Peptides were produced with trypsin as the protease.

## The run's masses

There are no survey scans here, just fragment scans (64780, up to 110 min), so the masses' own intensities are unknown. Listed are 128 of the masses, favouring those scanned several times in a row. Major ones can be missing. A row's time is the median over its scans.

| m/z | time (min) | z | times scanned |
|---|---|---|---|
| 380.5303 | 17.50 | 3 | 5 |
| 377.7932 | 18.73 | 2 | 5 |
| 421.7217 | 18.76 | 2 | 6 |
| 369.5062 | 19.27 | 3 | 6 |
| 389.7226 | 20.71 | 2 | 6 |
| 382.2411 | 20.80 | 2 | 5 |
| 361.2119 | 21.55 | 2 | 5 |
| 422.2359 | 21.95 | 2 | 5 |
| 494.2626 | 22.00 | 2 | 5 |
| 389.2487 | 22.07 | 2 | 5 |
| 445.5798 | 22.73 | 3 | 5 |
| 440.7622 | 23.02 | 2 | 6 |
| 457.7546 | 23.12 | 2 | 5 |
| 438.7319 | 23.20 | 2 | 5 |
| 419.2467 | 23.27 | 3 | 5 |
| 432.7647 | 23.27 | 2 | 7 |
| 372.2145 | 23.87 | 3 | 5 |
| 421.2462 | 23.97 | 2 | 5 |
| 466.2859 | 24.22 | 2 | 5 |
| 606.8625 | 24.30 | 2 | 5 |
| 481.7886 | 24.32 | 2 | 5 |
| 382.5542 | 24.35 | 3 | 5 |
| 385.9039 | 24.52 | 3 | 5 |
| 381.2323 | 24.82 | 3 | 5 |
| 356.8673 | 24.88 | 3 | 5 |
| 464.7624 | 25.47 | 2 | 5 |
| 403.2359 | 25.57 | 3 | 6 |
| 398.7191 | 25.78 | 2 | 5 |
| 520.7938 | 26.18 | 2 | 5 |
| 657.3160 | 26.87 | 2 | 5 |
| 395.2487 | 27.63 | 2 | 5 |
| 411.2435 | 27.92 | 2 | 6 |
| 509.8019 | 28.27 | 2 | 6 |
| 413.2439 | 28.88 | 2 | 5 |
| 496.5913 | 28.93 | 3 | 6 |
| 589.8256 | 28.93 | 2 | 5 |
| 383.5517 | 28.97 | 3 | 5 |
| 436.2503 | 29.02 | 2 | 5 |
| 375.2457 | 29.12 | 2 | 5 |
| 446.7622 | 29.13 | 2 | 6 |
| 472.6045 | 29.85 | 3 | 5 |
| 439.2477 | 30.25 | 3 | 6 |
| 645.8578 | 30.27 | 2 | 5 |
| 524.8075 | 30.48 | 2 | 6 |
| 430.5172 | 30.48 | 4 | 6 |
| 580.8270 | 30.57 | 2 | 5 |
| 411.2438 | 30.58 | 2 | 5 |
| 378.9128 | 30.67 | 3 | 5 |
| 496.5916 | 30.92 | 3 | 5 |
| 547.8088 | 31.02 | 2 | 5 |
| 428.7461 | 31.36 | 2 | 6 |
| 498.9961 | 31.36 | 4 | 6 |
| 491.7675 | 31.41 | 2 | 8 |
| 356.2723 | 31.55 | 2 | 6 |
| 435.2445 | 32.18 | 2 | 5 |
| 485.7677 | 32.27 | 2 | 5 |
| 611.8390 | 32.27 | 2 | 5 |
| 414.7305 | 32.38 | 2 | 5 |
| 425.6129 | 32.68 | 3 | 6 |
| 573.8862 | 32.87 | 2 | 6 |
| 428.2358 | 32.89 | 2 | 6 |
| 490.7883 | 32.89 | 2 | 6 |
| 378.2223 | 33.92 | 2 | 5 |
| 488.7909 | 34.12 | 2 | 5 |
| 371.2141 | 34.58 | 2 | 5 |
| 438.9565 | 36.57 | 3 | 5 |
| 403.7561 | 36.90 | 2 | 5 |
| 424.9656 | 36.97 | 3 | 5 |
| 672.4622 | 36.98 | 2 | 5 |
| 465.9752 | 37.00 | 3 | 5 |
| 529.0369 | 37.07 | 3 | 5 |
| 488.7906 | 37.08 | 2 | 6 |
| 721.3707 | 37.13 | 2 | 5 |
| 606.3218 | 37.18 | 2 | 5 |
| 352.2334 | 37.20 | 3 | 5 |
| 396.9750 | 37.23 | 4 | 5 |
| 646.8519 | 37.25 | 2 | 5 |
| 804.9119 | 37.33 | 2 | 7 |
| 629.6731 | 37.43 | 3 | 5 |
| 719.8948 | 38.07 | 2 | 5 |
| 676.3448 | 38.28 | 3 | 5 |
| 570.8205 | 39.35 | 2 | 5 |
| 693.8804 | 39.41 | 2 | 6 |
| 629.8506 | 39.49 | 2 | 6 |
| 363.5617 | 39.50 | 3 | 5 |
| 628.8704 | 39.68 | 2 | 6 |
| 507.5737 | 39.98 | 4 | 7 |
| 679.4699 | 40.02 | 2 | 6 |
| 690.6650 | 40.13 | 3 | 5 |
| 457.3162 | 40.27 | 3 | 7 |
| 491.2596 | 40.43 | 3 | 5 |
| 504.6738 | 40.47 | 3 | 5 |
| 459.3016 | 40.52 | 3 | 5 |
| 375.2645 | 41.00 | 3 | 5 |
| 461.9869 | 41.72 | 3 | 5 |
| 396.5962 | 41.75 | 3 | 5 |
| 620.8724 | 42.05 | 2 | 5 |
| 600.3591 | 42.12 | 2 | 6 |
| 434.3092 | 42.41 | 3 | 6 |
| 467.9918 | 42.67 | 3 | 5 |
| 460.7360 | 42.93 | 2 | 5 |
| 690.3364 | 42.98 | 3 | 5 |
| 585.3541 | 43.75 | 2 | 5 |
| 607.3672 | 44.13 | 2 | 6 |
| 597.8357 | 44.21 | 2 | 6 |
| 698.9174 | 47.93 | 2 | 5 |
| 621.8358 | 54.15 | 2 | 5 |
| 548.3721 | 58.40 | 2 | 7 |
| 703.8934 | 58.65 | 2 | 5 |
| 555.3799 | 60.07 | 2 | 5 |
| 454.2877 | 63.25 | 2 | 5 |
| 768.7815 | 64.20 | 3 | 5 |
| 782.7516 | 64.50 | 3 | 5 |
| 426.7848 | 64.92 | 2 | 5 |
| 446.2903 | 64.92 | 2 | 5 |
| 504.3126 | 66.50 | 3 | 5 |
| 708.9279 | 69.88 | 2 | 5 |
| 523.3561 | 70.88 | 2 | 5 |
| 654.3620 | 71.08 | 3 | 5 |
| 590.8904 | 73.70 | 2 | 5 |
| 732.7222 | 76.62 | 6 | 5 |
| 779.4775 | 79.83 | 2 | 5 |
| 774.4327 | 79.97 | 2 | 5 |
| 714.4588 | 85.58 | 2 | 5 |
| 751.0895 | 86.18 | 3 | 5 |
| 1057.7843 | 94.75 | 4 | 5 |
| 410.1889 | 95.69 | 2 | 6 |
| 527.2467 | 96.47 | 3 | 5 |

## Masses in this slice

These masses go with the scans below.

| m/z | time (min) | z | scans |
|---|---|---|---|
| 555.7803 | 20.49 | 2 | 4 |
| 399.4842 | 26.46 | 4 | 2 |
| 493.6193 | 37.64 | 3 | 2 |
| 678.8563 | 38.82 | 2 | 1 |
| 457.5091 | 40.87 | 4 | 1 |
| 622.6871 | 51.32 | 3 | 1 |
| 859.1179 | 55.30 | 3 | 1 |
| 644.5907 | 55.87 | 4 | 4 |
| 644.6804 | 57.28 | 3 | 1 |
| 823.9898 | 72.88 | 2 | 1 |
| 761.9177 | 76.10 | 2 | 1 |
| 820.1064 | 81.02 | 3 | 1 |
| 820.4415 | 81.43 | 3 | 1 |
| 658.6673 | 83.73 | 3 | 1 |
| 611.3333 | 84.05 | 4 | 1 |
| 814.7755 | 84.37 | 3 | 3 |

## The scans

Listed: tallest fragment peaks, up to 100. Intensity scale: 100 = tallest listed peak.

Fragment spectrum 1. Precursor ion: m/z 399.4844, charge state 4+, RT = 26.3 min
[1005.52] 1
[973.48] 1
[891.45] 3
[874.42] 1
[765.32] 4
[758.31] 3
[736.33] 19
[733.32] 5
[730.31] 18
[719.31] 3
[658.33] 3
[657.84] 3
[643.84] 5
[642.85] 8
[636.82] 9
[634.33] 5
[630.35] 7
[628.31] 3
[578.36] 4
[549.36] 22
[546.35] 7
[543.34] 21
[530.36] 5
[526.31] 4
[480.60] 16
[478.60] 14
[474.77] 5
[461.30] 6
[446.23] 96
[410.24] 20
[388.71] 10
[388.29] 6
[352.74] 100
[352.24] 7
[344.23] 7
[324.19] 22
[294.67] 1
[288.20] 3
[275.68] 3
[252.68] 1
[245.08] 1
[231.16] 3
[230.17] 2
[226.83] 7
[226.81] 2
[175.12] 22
Peak assignments: 175.12 y1, 231.16 b1++, 245.08 int DE, 324.19 b3++, 344.23 y3-NH3++, 352.74 y3++, 388.71 b4++, 446.23 b5++, 474.77 y5++, 530.36 int PK(+304.21), 630.35 b3-NH3, 874.42 b5-NH3, 891.45 b5
Peptide: (+304.21)-RADEDPK(+304.21)R - 85%

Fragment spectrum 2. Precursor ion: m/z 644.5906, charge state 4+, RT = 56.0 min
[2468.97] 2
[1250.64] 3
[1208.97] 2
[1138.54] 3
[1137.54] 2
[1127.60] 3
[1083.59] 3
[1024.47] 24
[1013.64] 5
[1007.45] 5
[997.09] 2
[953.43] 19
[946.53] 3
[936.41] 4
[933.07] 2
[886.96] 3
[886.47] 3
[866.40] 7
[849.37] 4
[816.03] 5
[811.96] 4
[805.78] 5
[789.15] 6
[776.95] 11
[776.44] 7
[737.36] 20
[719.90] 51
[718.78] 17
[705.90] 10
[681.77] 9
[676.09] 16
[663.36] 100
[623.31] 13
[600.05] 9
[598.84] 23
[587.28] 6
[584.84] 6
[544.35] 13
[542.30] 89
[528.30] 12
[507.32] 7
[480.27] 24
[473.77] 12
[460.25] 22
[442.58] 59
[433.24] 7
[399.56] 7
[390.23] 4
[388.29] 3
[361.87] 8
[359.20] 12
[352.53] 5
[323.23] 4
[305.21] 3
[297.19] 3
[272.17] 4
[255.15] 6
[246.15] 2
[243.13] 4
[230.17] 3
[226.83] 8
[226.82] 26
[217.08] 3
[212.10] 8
Peak assignments: 217.08 int SE, 243.13 int IE, 255.15 y2-NH3, 272.17 y2, 305.21 whole tag, 359.20 y3, 361.87 b6+++, 399.56 b7+++, 442.58 b8+++, 460.25 y4, 473.77 b5++, 480.27 b9+++, 542.30 b6++, 598.84 b7++, 623.31 y5, 663.36 b8++, 719.90 b9++, 737.36 y6, 776.44 b10++, 776.95 b10++ 13C, 811.96 b11++, 849.37 y7-NH3, 866.40 y7, 936.41 y8-NH3, 946.53 b5, 953.43 y8, 1007.45 y9-NH3, 1024.47 y9, 1083.59 b6, 1137.54 y10, 1138.54 y10 13C, 1250.64 y11
Peptide: (+304.21)-VRQEEHIELIASENYTSPR - 99%

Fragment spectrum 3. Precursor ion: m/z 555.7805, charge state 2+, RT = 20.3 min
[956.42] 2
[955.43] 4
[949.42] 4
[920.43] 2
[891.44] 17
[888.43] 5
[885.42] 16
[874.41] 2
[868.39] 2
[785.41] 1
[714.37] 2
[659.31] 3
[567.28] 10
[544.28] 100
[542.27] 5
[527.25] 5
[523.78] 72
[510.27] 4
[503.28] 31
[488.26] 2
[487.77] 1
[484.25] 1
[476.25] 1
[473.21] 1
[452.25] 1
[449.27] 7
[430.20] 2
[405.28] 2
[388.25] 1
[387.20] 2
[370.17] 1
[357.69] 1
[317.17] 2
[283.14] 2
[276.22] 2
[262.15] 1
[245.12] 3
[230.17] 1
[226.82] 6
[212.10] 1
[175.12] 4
Peak assignments: 175.12 y1, 245.12 y2-NH3, 262.15 y2, 283.14 int PNA, 370.17 int PNAS, 430.20 y4-NH3, 452.25 b1, 503.28 b2-CH4SO, 523.78 parent-CH4SO++, 527.25 y5-NH3, 544.28 y5, 567.28 b2, 659.31 y6, 714.37 b4-CH4SO, 785.41 b5-CH4SO
Peptide: (+304.21)-M(+15.99)DPNASR - 95%

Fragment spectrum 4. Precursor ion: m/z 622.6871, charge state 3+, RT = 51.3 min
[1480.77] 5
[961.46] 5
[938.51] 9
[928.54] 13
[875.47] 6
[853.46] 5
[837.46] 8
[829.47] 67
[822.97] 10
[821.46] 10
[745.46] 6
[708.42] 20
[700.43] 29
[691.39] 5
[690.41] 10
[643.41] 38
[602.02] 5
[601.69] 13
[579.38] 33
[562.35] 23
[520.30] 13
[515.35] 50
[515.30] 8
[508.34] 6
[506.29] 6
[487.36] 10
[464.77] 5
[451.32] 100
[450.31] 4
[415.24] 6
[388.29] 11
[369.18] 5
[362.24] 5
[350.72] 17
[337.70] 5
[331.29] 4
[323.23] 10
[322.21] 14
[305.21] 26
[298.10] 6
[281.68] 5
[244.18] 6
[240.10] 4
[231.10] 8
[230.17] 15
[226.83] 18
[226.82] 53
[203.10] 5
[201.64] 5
Peak assignments: 203.10 int TE-CO, 231.10 int TE, 281.68 y2-NH3++, 305.21 whole tag, 451.32 y1, 487.36 a2, 515.35 b2, 562.35 y2-NH3, 579.38 y2, 643.41 b3, 690.41 y3-H2O, 691.39 y3-NH3, 700.43 b4, 708.42 y3, 829.47 b5, 837.46 y4, 928.54 b6, 938.51 y5
Peptide: (+304.21)-PIQGEVTEEQK(+304.21) - 99%

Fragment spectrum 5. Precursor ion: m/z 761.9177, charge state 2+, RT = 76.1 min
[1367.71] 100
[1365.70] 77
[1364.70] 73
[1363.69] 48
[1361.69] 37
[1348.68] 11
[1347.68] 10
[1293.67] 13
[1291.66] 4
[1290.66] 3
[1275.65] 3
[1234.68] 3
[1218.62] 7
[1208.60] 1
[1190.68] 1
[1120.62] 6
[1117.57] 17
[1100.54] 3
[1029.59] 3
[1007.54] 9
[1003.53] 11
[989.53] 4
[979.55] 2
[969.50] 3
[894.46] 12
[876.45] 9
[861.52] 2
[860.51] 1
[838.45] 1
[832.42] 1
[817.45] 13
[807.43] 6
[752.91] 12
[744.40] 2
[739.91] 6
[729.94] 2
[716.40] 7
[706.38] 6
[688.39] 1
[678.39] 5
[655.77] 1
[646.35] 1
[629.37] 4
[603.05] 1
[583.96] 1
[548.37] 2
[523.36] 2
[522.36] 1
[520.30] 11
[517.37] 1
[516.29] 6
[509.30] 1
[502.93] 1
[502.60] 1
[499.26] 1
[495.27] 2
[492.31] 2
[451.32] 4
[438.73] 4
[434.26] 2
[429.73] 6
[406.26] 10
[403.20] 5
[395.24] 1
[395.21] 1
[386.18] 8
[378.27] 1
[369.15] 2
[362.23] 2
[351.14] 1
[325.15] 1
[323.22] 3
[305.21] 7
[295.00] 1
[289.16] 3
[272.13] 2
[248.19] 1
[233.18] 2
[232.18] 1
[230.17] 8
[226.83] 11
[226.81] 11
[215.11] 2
Peak assignments: 215.11 y2-NH3, 272.13 y3-NH3, 289.16 y3, 305.21 whole tag, 378.27 a1, 386.18 y4-NH3, 403.20 y4, 406.26 b1, 492.31 a2, 499.26 y5-NH3, 516.29 y5, 520.30 b2, 629.37 y6, 678.39 a3, 706.38 b3, 716.40 y7, 752.91 parent-H2O++, 807.43 b4, 817.45 y8, 876.45 b5-H2O, 894.46 b5, 979.55 a6, 989.53 b6-H2O, 1003.53 y9, 1007.54 b6, 1100.54 y10-NH3, 1117.57 y10, 1120.62 b7, 1234.68 b8
Peptide: (+304.21)-TNWTSLLNGGR - 99%

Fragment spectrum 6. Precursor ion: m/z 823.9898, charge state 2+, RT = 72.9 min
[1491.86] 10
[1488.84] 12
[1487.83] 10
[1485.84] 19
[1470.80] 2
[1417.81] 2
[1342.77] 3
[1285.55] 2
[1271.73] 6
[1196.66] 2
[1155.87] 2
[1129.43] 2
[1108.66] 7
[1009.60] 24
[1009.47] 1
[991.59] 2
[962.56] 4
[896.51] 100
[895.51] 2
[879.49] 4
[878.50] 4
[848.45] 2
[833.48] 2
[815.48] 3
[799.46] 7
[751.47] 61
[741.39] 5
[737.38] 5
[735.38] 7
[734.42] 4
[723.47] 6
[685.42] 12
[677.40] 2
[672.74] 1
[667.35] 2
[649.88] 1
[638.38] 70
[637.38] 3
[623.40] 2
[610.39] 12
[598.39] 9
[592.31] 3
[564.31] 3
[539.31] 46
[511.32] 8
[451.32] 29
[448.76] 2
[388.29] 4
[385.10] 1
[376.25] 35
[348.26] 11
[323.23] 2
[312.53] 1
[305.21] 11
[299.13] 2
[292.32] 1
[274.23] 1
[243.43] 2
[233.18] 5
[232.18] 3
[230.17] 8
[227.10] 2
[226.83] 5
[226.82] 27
Peak assignments: 299.13 int PNS, 305.21 whole tag, 348.26 a1, 376.25 b1, 448.76 y5++, 451.32 y1, 511.32 a2, 539.31 b2, 598.39 y2, 610.39 a3, 638.38 b3, 685.42 y3, 723.47 a4, 751.47 b4, 799.46 y4, 815.48 parent-NH3++, 878.50 y5-H2O, 879.49 y5-NH3, 896.51 y5, 962.56 b6, 991.59 y6-H2O, 1009.60 y6, 1108.66 y7, 1196.66 b8, 1271.73 y8
Peptide: (+304.21)-AYVLPNSFK(+304.21) - 99%

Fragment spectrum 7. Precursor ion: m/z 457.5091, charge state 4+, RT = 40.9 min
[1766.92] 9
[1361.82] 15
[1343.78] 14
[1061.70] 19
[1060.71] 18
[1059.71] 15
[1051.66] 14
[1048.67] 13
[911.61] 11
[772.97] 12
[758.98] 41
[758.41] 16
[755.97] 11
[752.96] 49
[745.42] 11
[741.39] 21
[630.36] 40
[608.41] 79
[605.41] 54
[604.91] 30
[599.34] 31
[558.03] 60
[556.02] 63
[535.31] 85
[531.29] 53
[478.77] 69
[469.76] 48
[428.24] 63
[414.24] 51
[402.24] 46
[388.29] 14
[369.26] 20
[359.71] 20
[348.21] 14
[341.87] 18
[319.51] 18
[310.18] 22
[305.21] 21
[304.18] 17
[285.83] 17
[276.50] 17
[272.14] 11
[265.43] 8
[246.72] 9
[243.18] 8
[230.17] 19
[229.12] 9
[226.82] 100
Peak assignments: 272.14 y2-NH3, 285.83 b4+++, 305.21 whole tag, 319.51 b5+++, 359.71 b3++, 402.24 y3, 428.24 b4++, 469.76 b5-H2O++, 478.77 b5++, 531.29 y4, 535.31 b6++, 599.34 b7++, 630.36 y5, 741.39 y6-NH3, 758.41 y6
Peptide: (+304.21)-REQHTLQVELNR - 99%

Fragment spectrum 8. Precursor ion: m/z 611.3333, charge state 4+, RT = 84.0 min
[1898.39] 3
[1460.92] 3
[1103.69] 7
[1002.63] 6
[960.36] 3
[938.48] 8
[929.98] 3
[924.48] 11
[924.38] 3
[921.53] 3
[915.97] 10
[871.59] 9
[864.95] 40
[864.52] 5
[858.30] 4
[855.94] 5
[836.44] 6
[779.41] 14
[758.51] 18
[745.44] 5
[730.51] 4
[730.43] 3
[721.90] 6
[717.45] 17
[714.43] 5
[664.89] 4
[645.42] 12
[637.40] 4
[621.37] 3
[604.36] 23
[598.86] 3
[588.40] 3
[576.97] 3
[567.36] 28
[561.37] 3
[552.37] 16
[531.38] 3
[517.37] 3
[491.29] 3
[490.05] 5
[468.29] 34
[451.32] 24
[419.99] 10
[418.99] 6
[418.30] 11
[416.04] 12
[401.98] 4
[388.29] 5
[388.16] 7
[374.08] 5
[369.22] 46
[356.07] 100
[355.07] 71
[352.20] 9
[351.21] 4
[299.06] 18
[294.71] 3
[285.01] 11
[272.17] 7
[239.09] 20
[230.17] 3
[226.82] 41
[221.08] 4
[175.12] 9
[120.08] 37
Peak assignments: 120.08 imm. F, 175.12 y1, 272.17 y2, 351.21 y3-H2O, 352.20 y3-NH3, 369.22 y3, 418.30 b1, 468.29 y4, 531.38 b2, 567.36 y5, 588.40 b3, 645.42 b4, 714.43 y6, 721.90 b11++, 730.51 a5, 758.51 b5, 779.41 b12++, 836.44 b13++, 855.94 b14-H2O++, 864.95 b14++, 871.59 b6, 938.48 b15++, 1002.63 b7, 1103.69 b8
Peptide: (+304.21)-LIGGLIMTHSDDNGFVVPPR - 99%

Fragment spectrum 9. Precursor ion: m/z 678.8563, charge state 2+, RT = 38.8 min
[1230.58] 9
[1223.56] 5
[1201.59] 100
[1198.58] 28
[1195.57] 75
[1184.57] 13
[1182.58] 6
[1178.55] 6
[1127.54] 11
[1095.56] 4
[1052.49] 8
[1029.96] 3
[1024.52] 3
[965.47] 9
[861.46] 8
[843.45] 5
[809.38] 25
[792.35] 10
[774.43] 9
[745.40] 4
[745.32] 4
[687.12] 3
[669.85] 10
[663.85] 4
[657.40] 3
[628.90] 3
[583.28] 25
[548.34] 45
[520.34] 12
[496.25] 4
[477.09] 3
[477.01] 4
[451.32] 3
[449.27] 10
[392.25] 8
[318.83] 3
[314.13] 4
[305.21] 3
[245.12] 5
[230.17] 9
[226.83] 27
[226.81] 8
Peak assignments: 245.12 y2-NH3, 305.21 whole tag, 314.13 int PES, 392.25 b1, 449.27 b2, 496.25 y4, 520.34 a3, 548.34 b3, 583.28 y5, 669.85 parent-H2O++, 774.43 b5, 792.35 y7-NH3, 809.38 y7, 843.45 b6-H2O, 861.46 b6, 965.47 y9, 1024.52 b7, 1095.56 b8, 1182.58 b9
Peptide: (+304.21)-SGVPESYASR - 99%

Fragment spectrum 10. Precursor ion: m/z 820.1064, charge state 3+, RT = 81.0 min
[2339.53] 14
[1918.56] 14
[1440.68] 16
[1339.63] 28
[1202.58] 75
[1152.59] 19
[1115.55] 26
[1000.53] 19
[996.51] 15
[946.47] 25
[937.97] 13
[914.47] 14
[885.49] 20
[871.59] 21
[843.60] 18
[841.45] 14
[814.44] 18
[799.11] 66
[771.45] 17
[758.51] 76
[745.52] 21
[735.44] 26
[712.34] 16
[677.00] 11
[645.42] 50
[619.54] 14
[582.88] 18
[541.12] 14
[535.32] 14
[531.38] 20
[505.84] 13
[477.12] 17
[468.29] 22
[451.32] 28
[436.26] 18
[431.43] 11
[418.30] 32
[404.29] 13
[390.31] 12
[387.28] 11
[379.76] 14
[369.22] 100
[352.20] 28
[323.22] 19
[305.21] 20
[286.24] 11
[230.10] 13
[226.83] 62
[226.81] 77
Relative to scan 8, the neutral mass is about 15.99 Da heavier. Recurring here: scan 8's b1, b2, b4, b5, b6, y3 and y4. Shifted by that mass, divided by the ion's charge: scan 8's b15++ to 946.47.
Peak assignments: 305.21 whole tag, 352.20 y3-NH3, 369.22 y3, 390.31 a1, 418.30 b1, 468.29 y4, 531.38 b2, 645.42 b4, 712.34 y13-NH3++, 758.51 b5, 771.45 y7, 814.44 parent-NH3+++, 843.60 a6, 871.59 b6, 885.49 y8, 937.97 b15-NH3++, 946.47 b15++, 1000.53 y9, 1115.55 y10, 1202.58 y11, 1339.63 y12, 1440.68 y13
Peptide: (+304.21)-LIGGLIM(+15.99)THSDDNGFVVPPR - 99%

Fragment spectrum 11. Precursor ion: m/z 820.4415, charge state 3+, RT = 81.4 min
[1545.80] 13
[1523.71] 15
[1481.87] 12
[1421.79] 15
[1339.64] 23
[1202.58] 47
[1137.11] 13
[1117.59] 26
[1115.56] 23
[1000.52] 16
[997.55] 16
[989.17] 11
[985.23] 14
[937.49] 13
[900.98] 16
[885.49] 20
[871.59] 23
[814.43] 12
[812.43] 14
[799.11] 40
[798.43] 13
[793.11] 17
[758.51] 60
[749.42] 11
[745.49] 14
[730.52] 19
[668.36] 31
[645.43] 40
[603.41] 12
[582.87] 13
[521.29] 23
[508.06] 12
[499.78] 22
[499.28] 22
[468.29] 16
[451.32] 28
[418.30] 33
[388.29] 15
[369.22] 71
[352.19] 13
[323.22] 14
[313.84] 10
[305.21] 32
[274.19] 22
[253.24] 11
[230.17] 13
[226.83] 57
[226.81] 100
Peak assignments: 305.21 whole tag, 352.19 y3-NH3, 369.22 y3, 418.30 b1, 468.29 y4, 645.43 b4, 730.52 a5, 758.51 b5, 814.43 parent-NH3+++, 871.59 b6, 885.49 y8, 1000.52 y9, 1115.56 y10, 1202.58 y11, 1339.64 y12
Peptide: (+304.21)-LIGGLIM(+15.99)THSDDNGFVVPPR picked at isotope +1 - 99%

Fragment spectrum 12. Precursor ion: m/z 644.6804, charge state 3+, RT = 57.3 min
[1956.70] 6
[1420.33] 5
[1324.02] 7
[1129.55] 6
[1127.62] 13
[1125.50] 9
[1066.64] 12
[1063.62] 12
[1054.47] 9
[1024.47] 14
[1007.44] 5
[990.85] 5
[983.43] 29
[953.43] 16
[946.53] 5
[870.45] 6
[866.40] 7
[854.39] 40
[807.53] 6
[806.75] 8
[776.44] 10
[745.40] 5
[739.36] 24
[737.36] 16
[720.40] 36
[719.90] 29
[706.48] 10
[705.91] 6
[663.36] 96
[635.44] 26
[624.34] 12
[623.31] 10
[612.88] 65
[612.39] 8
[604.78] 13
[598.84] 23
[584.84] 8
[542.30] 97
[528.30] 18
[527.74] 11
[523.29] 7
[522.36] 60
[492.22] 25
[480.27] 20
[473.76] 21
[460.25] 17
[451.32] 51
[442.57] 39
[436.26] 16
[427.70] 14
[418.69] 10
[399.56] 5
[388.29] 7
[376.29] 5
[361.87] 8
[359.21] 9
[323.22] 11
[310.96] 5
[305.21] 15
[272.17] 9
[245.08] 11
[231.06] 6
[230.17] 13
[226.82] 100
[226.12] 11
Peak assignments: 305.21 whole tag, 436.26 b1, 451.32 y1, 522.36 y2, 523.29 b2, 624.34 b3, 635.44 y3, 706.48 y4, 739.36 b4, 807.53 y5, 854.39 b5, 983.43 b6, 1054.47 b7, 1125.50 b8
Peptide: (+304.21)-MSTDDEAATAIAK(+304.21) - 99%

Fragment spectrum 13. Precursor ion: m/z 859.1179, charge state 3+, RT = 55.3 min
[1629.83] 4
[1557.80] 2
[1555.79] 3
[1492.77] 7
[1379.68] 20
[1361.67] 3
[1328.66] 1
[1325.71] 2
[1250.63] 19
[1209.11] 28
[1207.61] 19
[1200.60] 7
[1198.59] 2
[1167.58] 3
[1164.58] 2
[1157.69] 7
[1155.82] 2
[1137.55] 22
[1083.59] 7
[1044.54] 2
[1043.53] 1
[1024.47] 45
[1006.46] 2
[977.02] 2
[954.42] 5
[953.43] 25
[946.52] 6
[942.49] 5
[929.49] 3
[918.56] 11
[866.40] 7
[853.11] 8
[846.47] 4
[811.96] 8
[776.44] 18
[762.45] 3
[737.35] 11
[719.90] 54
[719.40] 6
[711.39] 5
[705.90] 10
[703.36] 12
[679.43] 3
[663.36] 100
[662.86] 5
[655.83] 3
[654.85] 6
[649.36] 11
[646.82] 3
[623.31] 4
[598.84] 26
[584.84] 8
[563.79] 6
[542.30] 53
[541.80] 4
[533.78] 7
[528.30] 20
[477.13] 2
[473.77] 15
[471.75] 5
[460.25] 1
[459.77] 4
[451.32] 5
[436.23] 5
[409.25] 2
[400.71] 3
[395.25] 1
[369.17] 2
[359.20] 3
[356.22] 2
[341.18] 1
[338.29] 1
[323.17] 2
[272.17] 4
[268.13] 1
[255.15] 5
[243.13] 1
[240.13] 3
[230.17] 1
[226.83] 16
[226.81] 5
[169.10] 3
The same neutral mass as scan 2, at another charge. Shared peaks include that scan's y4, y5, y6, y7, y8, y9, y10 and y11.
Peak assignments: 243.13 int IE, 255.15 y2-NH3, 272.17 y2, 356.22 int IEL, 359.20 y3, 409.25 b4++, 460.25 y4, 473.77 b5++, 533.78 b6-NH3++, 542.30 b6++, 598.84 b7++, 623.31 y5, 654.85 b8-NH3++, 663.36 b8++, 711.39 b9-NH3++, 719.90 b9++, 737.35 y6, 776.44 b10++, 811.96 b11++, 846.47 b12-H2O++, 853.11 parent-H2O+++, 866.40 y7, 929.49 b5-NH3, 946.52 b5, 953.43 y8, 977.02 b14++, 1006.46 y9-H2O, 1024.47 y9, 1083.59 b6, 1137.55 y10, 1250.63 y11, 1325.71 b8, 1361.67 y12-H2O, 1379.68 y12, 1492.77 y13, 1629.83 y14
Peptide: (+304.21)-VRQEEHIELIASENYTSPR - 99%

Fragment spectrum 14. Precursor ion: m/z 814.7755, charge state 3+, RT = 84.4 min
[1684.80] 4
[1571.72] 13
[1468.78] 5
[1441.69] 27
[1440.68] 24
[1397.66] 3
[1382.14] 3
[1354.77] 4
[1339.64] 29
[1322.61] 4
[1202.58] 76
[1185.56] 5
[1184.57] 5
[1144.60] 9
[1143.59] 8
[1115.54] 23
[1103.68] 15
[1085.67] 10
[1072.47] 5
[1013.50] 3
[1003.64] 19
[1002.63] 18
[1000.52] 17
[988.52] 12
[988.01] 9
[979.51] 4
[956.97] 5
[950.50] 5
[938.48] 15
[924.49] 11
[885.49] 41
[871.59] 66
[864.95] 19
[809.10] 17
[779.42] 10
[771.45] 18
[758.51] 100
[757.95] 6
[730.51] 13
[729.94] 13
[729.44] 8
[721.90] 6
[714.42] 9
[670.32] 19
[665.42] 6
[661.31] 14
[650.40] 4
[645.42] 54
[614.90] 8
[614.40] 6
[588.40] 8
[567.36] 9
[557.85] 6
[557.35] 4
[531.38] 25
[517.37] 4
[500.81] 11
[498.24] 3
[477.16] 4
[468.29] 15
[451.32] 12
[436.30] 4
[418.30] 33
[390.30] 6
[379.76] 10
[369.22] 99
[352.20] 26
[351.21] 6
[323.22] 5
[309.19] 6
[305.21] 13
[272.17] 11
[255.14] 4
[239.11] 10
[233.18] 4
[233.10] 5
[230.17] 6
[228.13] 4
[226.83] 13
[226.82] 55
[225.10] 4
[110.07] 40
The same neutral mass as scan 8, at another charge and at about the same time. Shared peaks include that scan's b12++, b14++, b15++, y2, y3, y4, y5 and y6.
Peak assignments: 110.07 imm. H, 225.10 int HS, 228.13 int IGG, 233.10 int MT, 239.11 int TH, 255.14 y2-NH3, 272.17 y2, 305.21 whole tag, 351.21 y3-H2O, 352.20 y3-NH3, 369.22 y3, 390.30 a1, 418.30 b1, 468.29 y4, 531.38 b2, 567.36 y5, 588.40 b3, 645.42 b4, 661.31 y12-H2O++, 670.32 y12++, 714.42 y6, 721.90 b11++, 730.51 a5, 758.51 b5, 771.45 y7, 779.42 b12++, 809.10 parent-NH3+++, 864.95 b14++, 871.59 b6, 885.49 y8, 938.48 b15++, 979.51 b16-NH3++, 988.01 b16++, 988.52 b16++ 13C, 1000.52 y9, 1002.63 b7, 1003.64 b7 13C, 1085.67 b8-H2O, 1103.68 b8, 1115.54 y10, 1184.57 y11-H2O, 1185.56 y11-NH3, 1202.58 y11, 1322.61 y12-NH3, 1339.64 y12, 1440.68 y13, 1441.69 y13 13C, 1571.72 y14, 1684.80 y15
Peptide: (+304.21)-LIGGLIMTHSDDNGFVVPPR - 99%

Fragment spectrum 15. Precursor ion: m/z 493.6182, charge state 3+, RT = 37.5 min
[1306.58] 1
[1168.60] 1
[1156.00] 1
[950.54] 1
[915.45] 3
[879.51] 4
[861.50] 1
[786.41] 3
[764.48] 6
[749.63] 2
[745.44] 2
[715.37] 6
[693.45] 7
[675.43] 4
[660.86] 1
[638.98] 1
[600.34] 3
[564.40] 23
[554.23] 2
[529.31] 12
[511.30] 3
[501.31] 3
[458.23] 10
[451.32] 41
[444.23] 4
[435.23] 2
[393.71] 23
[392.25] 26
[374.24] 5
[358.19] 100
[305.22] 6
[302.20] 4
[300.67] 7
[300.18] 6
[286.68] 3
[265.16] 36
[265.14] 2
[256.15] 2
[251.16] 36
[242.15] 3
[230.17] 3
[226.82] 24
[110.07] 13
Peak assignments: 110.07 imm. H, 256.15 b2-H2O++, 265.16 b2++, 300.67 b3++, 305.22 whole tag, 358.19 b4++, 374.24 y4-NH3++, 392.25 b1, 393.71 b5++, 451.32 y1, 458.23 b6++, 501.31 a2, 511.30 b2-H2O, 529.31 b2, 564.40 y2, 600.34 b3, 675.43 y3-H2O, 693.45 y3, 715.37 b4, 764.48 y4, 786.41 b5, 861.50 y5-H2O, 879.51 y5, 915.45 b6, 950.54 y6
Peptide: (+304.21)-SHADAELK(+304.21) - 99%

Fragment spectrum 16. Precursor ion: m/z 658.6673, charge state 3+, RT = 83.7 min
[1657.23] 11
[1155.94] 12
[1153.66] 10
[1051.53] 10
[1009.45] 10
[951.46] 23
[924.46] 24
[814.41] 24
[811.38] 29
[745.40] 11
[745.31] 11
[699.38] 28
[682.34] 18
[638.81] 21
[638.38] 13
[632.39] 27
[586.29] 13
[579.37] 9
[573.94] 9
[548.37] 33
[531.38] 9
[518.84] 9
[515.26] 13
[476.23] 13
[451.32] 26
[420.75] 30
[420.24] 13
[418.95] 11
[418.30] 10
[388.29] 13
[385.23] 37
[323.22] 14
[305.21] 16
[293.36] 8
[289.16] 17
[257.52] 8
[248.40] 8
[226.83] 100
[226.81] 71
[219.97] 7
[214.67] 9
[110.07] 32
Peak assignments: 110.07 imm. H, 289.16 y2, 305.21 whole tag, 420.24 b1, 476.23 y8++, 515.26 y4, 586.29 y5, 682.34 b3, 699.38 y6, 811.38 b4, 814.41 y7, 924.46 b5, 951.46 y8
Peptide: (+304.21)-N(+0.98)FDEIVHDLAPENR - 99%

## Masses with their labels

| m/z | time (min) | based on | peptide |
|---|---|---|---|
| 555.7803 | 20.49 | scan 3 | (+304.21)-M(+15.99)DPNASR |
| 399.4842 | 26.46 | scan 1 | (+304.21)-RADEDPK(+304.21)R |
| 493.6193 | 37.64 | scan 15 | (+304.21)-SHADAELK(+304.21) |
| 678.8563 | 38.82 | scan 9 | (+304.21)-SGVPESYASR |
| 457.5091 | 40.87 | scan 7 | (+304.21)-REQHTLQVELNR |
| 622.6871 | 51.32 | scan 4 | (+304.21)-PIQGEVTEEQK(+304.21) |
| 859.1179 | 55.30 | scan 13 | (+304.21)-VRQEEHIELIASENYTSPR |
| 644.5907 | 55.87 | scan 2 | (+304.21)-VRQEEHIELIASENYTSPR |
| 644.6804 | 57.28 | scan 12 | (+304.21)-MSTDDEAATAIAK(+304.21) |
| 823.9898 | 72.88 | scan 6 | (+304.21)-AYVLPNSFK(+304.21) |
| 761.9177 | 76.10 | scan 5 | (+304.21)-TNWTSLLNGGR |
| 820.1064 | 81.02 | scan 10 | (+304.21)-LIGGLIM(+15.99)THSDDNGFVVPPR |
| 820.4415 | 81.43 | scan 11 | (+304.21)-LIGGLIM(+15.99)THSDDNGFVVPPR picked at isotope +1 |
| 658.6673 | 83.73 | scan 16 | (+304.21)-N(+0.98)FDEIVHDLAPENR |
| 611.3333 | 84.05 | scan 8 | (+304.21)-LIGGLIMTHSDDNGFVVPPR |
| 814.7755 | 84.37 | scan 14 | (+304.21)-LIGGLIMTHSDDNGFVVPPR |